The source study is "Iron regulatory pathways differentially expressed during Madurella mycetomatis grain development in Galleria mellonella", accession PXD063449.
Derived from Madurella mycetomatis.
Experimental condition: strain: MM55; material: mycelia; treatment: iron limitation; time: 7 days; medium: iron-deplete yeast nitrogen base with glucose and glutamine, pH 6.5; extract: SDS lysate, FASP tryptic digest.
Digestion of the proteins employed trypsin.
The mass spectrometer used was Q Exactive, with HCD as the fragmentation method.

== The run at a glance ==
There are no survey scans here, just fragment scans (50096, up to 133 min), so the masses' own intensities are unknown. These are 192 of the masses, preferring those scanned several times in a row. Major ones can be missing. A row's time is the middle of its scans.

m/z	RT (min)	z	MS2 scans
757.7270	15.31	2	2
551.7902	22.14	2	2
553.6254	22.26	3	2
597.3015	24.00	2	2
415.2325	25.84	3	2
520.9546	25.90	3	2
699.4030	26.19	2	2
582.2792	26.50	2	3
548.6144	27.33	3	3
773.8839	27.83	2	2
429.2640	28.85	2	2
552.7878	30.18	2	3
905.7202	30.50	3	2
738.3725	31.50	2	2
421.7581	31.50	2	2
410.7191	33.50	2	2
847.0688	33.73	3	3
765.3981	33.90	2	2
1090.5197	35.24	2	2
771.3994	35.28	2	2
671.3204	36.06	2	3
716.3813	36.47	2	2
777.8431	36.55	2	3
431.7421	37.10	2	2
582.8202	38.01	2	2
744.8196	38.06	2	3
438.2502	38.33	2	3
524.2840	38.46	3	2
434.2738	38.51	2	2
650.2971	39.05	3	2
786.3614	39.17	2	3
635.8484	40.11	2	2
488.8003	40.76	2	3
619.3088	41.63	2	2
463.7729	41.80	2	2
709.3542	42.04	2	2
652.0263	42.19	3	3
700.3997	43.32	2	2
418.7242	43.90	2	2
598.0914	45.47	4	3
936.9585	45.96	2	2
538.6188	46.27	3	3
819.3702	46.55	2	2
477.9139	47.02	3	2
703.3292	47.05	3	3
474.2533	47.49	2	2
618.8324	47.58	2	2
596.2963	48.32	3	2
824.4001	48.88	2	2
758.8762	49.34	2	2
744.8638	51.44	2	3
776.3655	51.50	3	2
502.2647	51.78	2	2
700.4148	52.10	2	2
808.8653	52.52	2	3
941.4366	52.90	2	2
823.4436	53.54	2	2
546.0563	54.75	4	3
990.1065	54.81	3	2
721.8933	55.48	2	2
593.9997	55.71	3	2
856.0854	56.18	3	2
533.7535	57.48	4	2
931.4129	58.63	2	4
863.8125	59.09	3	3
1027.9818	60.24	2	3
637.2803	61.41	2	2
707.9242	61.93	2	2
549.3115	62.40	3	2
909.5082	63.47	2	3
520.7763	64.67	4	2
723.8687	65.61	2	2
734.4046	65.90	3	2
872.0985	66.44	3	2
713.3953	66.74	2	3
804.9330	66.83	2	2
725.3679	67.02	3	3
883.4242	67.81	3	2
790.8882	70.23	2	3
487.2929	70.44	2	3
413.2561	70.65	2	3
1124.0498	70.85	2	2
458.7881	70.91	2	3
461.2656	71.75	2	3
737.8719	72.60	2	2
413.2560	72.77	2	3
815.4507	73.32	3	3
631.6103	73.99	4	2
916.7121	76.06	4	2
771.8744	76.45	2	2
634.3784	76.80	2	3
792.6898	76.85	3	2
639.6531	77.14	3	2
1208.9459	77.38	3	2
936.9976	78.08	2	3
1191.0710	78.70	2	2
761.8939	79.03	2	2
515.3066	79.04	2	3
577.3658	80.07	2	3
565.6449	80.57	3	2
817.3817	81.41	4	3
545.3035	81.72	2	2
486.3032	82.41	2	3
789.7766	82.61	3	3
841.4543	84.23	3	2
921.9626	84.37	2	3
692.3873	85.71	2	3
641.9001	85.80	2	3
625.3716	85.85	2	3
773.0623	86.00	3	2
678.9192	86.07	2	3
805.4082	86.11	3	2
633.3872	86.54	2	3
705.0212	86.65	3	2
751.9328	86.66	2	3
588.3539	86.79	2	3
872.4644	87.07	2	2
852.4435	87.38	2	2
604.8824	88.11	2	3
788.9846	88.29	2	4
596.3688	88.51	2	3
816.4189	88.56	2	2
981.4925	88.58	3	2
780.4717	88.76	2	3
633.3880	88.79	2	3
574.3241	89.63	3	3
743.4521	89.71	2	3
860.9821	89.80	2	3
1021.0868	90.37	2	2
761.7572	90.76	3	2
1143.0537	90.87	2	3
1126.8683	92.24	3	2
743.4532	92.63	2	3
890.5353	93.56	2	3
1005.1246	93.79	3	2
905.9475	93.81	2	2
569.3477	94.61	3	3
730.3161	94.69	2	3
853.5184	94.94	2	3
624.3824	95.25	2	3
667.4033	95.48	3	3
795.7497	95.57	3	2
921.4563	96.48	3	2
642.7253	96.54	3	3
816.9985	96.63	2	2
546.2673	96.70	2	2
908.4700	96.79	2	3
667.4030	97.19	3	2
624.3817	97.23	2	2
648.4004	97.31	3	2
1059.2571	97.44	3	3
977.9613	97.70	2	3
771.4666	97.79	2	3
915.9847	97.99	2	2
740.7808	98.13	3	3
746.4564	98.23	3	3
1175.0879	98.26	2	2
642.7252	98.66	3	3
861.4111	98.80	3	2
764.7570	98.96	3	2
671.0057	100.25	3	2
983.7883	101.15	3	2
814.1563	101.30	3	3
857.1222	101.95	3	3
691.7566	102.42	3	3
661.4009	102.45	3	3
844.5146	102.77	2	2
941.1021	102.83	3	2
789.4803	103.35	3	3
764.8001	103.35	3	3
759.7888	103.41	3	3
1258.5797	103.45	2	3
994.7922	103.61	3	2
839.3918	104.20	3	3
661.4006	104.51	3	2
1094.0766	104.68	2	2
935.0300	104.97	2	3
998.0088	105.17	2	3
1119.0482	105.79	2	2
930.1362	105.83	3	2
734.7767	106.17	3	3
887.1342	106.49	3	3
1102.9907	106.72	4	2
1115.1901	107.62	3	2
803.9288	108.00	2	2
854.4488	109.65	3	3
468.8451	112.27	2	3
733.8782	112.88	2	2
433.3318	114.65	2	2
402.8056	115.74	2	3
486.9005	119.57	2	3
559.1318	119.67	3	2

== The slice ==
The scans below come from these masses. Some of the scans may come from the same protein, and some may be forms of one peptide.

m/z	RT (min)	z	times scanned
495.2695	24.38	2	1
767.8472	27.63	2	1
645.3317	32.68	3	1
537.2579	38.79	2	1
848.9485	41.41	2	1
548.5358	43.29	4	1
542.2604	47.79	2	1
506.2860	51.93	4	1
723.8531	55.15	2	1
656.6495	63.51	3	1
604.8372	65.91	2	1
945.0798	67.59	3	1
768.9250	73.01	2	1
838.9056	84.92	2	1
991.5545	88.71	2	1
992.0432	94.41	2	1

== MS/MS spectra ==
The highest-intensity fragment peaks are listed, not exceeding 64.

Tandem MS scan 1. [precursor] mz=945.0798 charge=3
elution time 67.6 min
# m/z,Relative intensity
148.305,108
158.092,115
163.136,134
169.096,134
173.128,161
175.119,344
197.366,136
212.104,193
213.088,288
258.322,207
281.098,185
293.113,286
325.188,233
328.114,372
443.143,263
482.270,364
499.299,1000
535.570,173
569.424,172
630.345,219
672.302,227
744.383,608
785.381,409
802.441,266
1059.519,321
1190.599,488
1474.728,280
Top candidate: YEELHIDMDVDSPDDDSINMPNLR - fairly high
From: Protein kinase C-like (MMYC01_203944, A0A175WB61)
Peak assignments:
499.299 y_4
744.383 y_6
785.381 b_6
328.114 internal-PDD
482.270 y_4-NH3
175.119 y_1
1059.519 y_9
213.088 internal-PD
293.113 b_2
443.143 internal-PDDD
325.188 internal-PNL
672.302 b_5
630.345 y_5
212.104 internal-PN
158.092 y_1-NH3

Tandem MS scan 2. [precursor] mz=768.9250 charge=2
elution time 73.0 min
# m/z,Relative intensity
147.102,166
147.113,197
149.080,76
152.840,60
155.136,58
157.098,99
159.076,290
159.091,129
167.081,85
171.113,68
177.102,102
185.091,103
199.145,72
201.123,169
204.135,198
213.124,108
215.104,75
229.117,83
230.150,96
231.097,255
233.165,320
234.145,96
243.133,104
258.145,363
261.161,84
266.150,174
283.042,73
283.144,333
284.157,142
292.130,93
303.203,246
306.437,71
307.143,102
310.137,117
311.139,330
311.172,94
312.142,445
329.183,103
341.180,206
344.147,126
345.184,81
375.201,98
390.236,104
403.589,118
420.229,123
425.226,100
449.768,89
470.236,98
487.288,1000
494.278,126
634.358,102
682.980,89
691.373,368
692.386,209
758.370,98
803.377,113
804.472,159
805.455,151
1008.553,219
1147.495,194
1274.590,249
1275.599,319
Top candidate: TGVASIGFIGFPSVGK - high
From: Ribosome-interacting GTPase 1 (MMYC01_207063, A0A175W042)
Peak assignments:
487.288 y_5
691.373 y_7
258.145 b_3
159.076 b_2
303.203 y_3
1008.553 y_10
341.180 internal-PSVG
204.135 y_2
147.113 y_1
390.236 y_4
329.183 b_4
634.358 y_6
375.201 internal-GFIG
230.150 a_3
311.172 b_4-H2O

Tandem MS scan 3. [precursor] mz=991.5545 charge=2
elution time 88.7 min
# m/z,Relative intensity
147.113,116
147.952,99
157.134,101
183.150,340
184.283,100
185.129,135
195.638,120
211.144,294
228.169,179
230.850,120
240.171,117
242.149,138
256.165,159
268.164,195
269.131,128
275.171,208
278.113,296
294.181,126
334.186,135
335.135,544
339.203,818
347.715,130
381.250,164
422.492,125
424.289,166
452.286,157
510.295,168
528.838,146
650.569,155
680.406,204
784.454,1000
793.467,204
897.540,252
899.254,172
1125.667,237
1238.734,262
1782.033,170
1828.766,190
Top candidate: YNGAPLQIIDLPGIIEGAK - fairly high
From: Ribosome-interacting GTPase 1 (MMYC01_207063, A0A175W042)
Peak assignments:
784.454 y_8
339.203 internal-PLQ
335.135 b_3
278.113 b_2
1238.734 y_12
897.540 y_9
275.171 y_3
268.164 internal-LPG
510.295 internal-PGIIE
381.250 internal-LPGI
452.286 internal-PLQI
147.113 y_1

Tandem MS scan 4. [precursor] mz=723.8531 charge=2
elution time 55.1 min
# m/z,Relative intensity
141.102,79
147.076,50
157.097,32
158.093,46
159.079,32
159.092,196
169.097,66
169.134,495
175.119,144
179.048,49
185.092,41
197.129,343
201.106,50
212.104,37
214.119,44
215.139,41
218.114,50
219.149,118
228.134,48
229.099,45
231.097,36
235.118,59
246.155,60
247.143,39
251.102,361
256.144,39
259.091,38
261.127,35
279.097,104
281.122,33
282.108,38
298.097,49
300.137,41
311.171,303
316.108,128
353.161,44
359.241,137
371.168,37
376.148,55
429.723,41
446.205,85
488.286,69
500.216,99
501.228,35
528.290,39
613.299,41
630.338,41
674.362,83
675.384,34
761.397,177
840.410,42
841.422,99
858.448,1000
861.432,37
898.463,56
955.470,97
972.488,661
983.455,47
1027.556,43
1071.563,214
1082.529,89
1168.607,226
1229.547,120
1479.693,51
Top candidate: DYPVNPSWEIAR - high
From: Pyroglutamyl-peptidase 1 (MMYC01_202334, A0A175WDY6)
Peak assignments:
858.448 y_7
972.488 y_8
169.134 internal-PV-CO
251.102 a_2
197.129 internal-PV
311.171 internal-PVN
1168.607 y_10
1071.563 y_9
159.092 Imm-W
761.397 y_6
175.119 y_1
359.241 y_3
279.097 b_2
841.422 y_7-NH3
500.216 internal-PSWE
955.470 y_8-NH3
674.362 y_5
488.286 y_4
246.155 y_2
376.148 b_3
158.093 y_1-NH3
214.119 internal-VN
353.161 internal-PSW-H2O
429.723 y_7++
185.092 internal-PS
613.299 internal-PSWEI
212.104 internal-NP
371.168 internal-PSW
157.097 internal-PS-CO

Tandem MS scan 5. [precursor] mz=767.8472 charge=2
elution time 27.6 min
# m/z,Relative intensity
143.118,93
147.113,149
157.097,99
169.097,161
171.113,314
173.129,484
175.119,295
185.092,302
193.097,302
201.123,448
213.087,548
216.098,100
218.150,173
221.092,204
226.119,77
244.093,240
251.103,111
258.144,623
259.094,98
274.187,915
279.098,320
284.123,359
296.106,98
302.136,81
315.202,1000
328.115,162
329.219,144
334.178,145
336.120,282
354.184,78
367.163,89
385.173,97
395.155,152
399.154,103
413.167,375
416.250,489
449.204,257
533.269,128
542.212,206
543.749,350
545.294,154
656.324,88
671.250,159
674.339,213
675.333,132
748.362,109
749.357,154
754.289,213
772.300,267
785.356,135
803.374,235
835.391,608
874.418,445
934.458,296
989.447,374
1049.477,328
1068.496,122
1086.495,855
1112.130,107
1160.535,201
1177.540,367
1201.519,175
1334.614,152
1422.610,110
Top candidate: LGYDPDAEEETPAK - high
From: ADP-ribosylation factor GTPase-activating protein glo3 (MMYC01_204039, A0A175W5V0)
Peak assignments:
315.202 y_3
1086.495 y_10
416.250 y_4
201.123 y_2-NH3
874.418 y_8
413.167 internal-PDAE
989.447 y_9
284.123 internal-PDA
543.749 y_10++
171.113 b_2
336.120 internal-GYD
449.204 b_4
803.374 y_7
674.339 y_6
542.212 internal-PDAEE
1201.519 y_11
218.150 y_2
328.115 internal-DPD
671.250 internal-PDAEEE
545.294 y_5
147.113 y_1
334.178 b_3
785.356 y_7-H2O
1068.496 y_10-H2O
399.154 internal-DPDA
143.118 a_2
656.324 y_6-H2O

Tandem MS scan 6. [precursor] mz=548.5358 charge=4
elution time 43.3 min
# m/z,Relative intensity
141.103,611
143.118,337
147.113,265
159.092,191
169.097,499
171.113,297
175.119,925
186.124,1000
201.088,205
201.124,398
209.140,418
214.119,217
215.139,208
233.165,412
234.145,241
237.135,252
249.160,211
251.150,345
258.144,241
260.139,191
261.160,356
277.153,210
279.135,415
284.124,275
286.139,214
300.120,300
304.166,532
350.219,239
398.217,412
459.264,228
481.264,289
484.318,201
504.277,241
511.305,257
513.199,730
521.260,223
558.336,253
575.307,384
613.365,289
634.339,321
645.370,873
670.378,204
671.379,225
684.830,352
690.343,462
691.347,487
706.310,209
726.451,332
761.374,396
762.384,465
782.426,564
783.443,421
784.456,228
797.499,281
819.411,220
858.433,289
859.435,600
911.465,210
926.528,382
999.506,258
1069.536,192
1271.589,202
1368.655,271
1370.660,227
Top candidate: NVLFLHVPSDASEHSVQVGR - high
From: Pyroglutamyl-peptidase 1 (MMYC01_202334, A0A175WDY6)
Peak assignments:
186.124 a_2
175.119 y_1
645.370 y_6
859.435 y_16++
782.426 y_7
398.217 internal-FLH
684.830 y_13++
300.120 internal-PSD
858.433 b_16-NH3++
1368.655 y_13
511.305 internal-LFLH
558.336 y_5
350.219 internal-LHV
459.264 y_4
214.119 b_2
911.465 y_8
1271.589 y_12
1069.536 y_10
Another precursor seems to contribute: KEELVALPADATLDR (3+), giving b_2 258.144, y_4 504.277, b_6 670.378, y_6 690.343, y_7 761.374

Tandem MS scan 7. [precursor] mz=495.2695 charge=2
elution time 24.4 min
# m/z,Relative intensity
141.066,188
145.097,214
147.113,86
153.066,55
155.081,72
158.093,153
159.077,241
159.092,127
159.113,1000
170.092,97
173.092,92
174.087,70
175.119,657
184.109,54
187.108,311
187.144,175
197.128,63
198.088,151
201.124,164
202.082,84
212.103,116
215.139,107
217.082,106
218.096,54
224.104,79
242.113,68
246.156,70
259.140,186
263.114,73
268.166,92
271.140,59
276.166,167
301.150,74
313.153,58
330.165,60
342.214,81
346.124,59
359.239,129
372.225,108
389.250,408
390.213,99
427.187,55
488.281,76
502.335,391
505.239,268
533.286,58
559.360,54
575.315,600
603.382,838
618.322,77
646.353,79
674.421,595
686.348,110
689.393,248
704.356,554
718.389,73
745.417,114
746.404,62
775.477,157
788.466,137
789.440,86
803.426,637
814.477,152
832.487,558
Top candidate: SVVESELAR - fairly high
From: Pyroglutamyl-peptidase 1 (MMYC01_202334, A0A175WDY6)
Peak assignments:
159.113 a_2
175.119 y_1
803.426 y_7
575.315 y_5
704.356 y_6
187.108 b_2
158.093 y_1-NH3
359.239 y_3
686.348 y_6-H2O
268.166 b_3-H2O
342.214 y_3-NH3
488.281 y_4
246.156 y_2
330.165 internal-SEL
346.124 internal-ESE

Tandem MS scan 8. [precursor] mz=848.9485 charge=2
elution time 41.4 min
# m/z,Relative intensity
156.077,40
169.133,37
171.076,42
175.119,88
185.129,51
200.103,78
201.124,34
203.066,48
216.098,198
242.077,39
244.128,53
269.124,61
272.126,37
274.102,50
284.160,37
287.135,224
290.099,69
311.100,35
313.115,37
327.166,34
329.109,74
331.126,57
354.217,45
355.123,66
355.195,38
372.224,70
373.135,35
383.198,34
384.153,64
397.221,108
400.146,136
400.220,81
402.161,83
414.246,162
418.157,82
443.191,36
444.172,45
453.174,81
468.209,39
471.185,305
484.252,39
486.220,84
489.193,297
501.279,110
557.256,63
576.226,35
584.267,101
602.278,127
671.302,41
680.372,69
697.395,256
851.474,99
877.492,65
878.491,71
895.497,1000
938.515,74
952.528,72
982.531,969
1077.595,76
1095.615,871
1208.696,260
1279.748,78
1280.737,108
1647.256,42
Top candidate: SDSGAAILSPTPVSPAAR - high
From: ADP-ribosylation factor GTPase-activating protein glo3 (MMYC01_204039, A0A175W5V0)
Peak assignments:
895.497 y_9
982.531 y_10
1095.615 y_11
471.185 b_6-H2O
489.193 b_6
1208.696 y_12
697.395 y_7
287.135 internal-SGAA
216.098 internal-SGA
414.246 y_4
400.146 b_5-H2O
602.278 b_7
501.279 y_5
397.221 y_4-NH3
584.267 b_7-H2O
175.119 y_1
418.157 b_5
1279.748 y_13
200.103 internal-GAA
329.109 b_4-H2O
878.491 y_9-H2O isotope
290.099 b_3
680.372 y_7-NH3
877.492 y_9-H2O
331.126 internal-DSGA
185.129 internal-AI
203.066 b_2
484.252 y_5-NH3
355.195 internal-VSPA
284.160 internal-PVS
201.124 internal-LS
327.166 internal-SPAA

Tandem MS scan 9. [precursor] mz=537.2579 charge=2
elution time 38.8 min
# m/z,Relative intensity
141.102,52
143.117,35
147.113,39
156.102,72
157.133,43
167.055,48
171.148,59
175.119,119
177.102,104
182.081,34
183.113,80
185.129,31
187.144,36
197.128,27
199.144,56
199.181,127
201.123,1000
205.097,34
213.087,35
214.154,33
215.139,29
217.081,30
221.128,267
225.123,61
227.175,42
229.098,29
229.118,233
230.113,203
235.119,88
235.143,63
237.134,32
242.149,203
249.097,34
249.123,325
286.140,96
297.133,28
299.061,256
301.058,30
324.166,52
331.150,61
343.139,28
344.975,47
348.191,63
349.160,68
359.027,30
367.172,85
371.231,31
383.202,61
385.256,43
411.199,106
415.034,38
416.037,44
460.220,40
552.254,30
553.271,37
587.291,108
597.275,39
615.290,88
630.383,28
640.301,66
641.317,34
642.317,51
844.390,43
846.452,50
Top candidate: none found

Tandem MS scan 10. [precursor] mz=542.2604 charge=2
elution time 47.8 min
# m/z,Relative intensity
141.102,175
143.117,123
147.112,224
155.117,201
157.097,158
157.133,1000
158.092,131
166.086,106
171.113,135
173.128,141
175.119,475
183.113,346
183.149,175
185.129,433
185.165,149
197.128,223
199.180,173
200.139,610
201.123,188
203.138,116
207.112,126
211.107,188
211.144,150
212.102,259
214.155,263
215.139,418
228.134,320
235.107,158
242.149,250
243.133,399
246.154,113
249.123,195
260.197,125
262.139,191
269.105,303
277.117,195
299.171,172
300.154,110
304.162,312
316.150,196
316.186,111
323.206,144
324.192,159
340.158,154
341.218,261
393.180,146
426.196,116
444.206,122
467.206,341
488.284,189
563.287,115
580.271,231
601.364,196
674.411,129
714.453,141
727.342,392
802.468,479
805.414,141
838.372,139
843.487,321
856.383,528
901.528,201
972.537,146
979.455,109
Top candidate: NLEFFEER - high
From: Protein kinase C-like (MMYC01_203944, A0A175WB61)
Peak assignments:
200.139 a_2
856.383 y_6
175.119 y_1
727.342 y_5
228.134 b_2
304.162 y_2
580.271 y_4
211.107 b_2-NH3
838.372 y_6-H2O
158.092 y_1-NH3

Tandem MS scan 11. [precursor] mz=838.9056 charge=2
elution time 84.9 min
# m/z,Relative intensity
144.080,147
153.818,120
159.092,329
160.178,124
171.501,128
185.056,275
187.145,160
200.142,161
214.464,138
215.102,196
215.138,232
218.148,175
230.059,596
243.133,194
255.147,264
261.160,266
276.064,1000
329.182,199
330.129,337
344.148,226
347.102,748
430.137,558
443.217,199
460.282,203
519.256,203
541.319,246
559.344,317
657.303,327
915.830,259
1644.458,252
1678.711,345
Top candidate: C(cam)DATIDDVIDVLEAK - fairly high
From: Ribosome-interacting GTPase 1 (MMYC01_207063, A0A175W042)
Peak assignments:
276.064 b_2
347.102 b_3
430.137 b_4-H2O
330.129 internal-DDV
559.344 y_5
460.282 y_4
329.182 y_3-H2O
218.148 y_2

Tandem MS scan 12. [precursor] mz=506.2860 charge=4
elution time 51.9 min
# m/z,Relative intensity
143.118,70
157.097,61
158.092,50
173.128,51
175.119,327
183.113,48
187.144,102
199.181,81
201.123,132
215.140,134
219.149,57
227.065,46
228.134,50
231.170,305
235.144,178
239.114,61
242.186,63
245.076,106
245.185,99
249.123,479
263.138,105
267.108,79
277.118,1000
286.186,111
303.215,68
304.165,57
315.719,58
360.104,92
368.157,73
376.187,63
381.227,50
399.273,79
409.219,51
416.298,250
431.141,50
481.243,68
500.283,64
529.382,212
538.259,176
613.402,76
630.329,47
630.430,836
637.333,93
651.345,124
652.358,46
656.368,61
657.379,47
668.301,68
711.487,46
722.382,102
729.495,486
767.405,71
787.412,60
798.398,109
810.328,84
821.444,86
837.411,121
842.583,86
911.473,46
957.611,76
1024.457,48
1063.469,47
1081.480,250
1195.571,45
Top candidate: VGLTHELADEDIVTIIKR - high
From: Ribosome-interacting GTPase 1 (MMYC01_207063, A0A175W042)
Peak assignments:
630.430 y_5
729.495 y_6
175.119 y_1
416.298 y_3
529.382 y_4
286.186 y_2-NH3
637.333 b_6
360.104 internal-DED
842.583 y_7
821.444 b_8
399.273 y_3-NH3
613.402 y_5-NH3
957.611 y_8
368.157 internal-THE
303.215 y_2
481.243 internal-LTHE
242.186 a_3
157.097 b_2
315.719 y_5++
409.219 internal-GLTH
158.092 y_1-NH3
431.141 internal-ADED
711.487 y_6-H2O

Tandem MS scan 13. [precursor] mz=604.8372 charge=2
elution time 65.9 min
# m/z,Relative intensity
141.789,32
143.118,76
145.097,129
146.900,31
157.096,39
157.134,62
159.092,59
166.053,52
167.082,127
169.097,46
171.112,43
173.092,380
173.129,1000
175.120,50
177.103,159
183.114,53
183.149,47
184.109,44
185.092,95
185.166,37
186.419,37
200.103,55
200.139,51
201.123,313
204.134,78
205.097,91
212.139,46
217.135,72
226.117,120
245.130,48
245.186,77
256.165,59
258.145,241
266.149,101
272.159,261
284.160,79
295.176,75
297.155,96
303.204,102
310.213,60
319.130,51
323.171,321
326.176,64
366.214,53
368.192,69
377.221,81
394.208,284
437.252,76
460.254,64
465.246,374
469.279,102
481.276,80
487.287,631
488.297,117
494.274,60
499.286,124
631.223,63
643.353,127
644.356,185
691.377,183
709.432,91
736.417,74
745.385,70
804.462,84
Against scan 2, the neutral mass is about 328.18 Da lighter. The peaks in common include scan 2's y_2, y_3, y_5 and y_7.
Top candidate: SIGFIGFPSVGK - high
From: Ribosome-interacting GTPase 1 (MMYC01_207063, A0A175W042)
Peak assignments:
173.129 a_2
487.287 y_5
465.246 internal-FIGF
201.123 b_2
258.145 b_3
691.377 y_7
469.279 y_5-H2O
303.204 y_3
266.149 internal-PSV-H2O
804.462 y_8
284.160 internal-PSV
204.134 y_2
183.114 b_2-H2O

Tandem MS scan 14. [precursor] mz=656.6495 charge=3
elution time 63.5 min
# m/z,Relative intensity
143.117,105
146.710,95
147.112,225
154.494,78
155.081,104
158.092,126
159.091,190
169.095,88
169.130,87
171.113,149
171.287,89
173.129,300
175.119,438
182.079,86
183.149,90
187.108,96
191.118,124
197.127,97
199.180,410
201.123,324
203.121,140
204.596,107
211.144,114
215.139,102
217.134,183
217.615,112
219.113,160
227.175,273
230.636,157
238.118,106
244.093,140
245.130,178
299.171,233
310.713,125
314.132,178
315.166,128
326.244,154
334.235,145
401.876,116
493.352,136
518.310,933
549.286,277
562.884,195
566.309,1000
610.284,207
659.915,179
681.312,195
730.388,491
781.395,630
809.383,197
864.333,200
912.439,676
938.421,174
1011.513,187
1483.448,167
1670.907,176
Top candidate: LGSGPTDAQEVMSQPFFR with an M+1 precursor - fairly high
From: Protein kinase C-like (MMYC01_203944, A0A175WB61)
Peak assignments:
566.309 y_4
912.439 y_7
781.395 y_6
175.119 y_1
549.286 y_4-NH3
610.284 b_7-H2O
809.383 b_9-H2O
1011.513 y_8
314.132 internal-PTD
938.421 b_10-H2O
171.113 b_2
315.166 b_4
158.092 y_1-NH3
143.117 a_2

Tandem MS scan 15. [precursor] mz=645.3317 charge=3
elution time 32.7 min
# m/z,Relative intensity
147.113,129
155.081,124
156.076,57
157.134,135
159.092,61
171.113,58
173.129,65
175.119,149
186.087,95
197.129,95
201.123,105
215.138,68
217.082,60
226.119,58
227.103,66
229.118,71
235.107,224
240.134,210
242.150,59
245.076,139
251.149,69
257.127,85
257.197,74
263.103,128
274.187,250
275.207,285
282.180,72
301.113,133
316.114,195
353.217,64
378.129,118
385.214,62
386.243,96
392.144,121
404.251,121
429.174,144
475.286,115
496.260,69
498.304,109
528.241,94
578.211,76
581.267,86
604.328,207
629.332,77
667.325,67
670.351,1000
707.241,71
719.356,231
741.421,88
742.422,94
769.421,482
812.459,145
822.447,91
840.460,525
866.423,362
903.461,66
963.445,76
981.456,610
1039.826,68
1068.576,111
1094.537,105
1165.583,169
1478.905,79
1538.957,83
Top candidate: KLGAGAGDVAIDFDEAEKK - high
From: ADP-ribosylation factor GTPase-activating protein glo3 (MMYC01_204039, A0A175W5V0)
Peak assignments:
670.351 b_8
981.456 y_8
840.460 b_10
769.421 b_9
866.423 y_7
275.207 y_2
719.356 y_6
235.107 internal-DF-CO
604.328 y_5
316.114 internal-DEA
1165.583 y_10
812.459 a_10
245.076 internal-DE
301.113 internal-GAGD
147.113 y_1
263.103 internal-DF
392.144 internal-FDE
404.251 y_3
378.129 internal-DFD
475.286 y_4
1068.576 b_12
498.304 b_6
201.123 internal-ID-CO
1094.537 y_9
386.243 y_3-H2O
186.087 internal-GAG
822.447 b_10-H2O
741.421 a_9
257.127 internal-GAGA
963.445 y_8-H2O
257.197 y_2-H2O
282.180 b_3-NH3
229.118 internal-ID
903.461 y_18++
353.217 b_4-NH3
385.214 b_9++
217.082 internal-DE-CO
242.150 internal-LGA
171.113 internal-LG

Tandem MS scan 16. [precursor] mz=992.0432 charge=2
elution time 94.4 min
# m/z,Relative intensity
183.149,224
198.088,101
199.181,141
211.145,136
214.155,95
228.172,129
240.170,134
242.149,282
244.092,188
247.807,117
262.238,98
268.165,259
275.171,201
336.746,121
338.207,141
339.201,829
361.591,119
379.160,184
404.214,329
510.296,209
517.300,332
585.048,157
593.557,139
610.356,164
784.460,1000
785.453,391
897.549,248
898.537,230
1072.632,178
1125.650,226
Relative to scan 3, the neutral mass is about 0.98 Da heavier. Shared peaks include that scan's y_3, y_8 and y_9.
Top candidate: YN(deam)GAPLQIIDLPGIIEGAK - fairly high
From: Ribosome-interacting GTPase 1 (MMYC01_207063, A0A175W042)
Peak assignments:
784.460 y_8
339.201 internal-PLQ
517.300 y_5
404.214 y_4
268.165 internal-LPG
897.549 y_9
1125.650 y_11
510.296 internal-PGIIE
275.171 y_3
244.092 internal-N(deam)GA

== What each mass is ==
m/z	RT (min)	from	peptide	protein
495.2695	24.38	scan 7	SVVESELAR	Pyroglutamyl-peptidase 1 (A0A175WDY6)
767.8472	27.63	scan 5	LGYDPDAEEETPAK	ADP-ribosylation factor GTPase-activating protein glo3 (A0A175W5V0)
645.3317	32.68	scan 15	KLGAGAGDVAIDFDEAEKK	ADP-ribosylation factor GTPase-activating protein glo3 (A0A175W5V0)
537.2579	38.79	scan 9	unlabelled	-
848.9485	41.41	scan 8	SDSGAAILSPTPVSPAAR	ADP-ribosylation factor GTPase-activating protein glo3 (A0A175W5V0)
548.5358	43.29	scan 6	NVLFLHVPSDASEHSVQVGR	Pyroglutamyl-peptidase 1 (A0A175WDY6)
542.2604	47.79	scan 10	NLEFFEER	Protein kinase C-like (A0A175WB61)
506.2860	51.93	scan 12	VGLTHELADEDIVTIIKR	Ribosome-interacting GTPase 1 (A0A175W042)
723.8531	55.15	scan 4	DYPVNPSWEIAR	Pyroglutamyl-peptidase 1 (A0A175WDY6)
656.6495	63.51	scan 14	LGSGPTDAQEVMSQPFFR with an M+1 precursor	Protein kinase C-like (A0A175WB61)
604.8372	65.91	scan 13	SIGFIGFPSVGK	Ribosome-interacting GTPase 1 (A0A175W042)
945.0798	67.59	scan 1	YEELHIDMDVDSPDDDSINMPNLR	Protein kinase C-like (A0A175WB61)
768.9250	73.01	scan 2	TGVASIGFIGFPSVGK	Ribosome-interacting GTPase 1 (A0A175W042)
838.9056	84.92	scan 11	C(cam)DATIDDVIDVLEAK	Ribosome-interacting GTPase 1 (A0A175W042)
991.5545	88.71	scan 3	YNGAPLQIIDLPGIIEGAK	Ribosome-interacting GTPase 1 (A0A175W042)
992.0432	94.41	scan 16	YN(deam)GAPLQIIDLPGIIEGAK	Ribosome-interacting GTPase 1 (A0A175W042)

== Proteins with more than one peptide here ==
- Scans 1, 10 and 14: 3 peptides of Protein kinase C-like (MMYC01_203944, A0A175WB61). These scans cover residues 50-57, 214-237 and 1068-1085 of its 1150 residues.
- Scans 2, 3, 11, 12, 13 and 16: 5 peptides of Ribosome-interacting GTPase 1 (MMYC01_207063, A0A175W042). These scans cover residues 61-76, 107-125, 222-236 and 350-367 of its 367 residues.
- Scans 4, 6 and 7: 3 peptides of Pyroglutamyl-peptidase 1 (MMYC01_202334, A0A175WDY6). These scans cover residues 26-37, 245-264 and 273-281 of its 289 residues.
- Scans 5, 8 and 15: 3 peptides of ADP-ribosylation factor GTPase-activating protein glo3 (MMYC01_204039, A0A175W5V0). These scans cover residues 253-271, 282-295 and 301-318 of its 489 residues.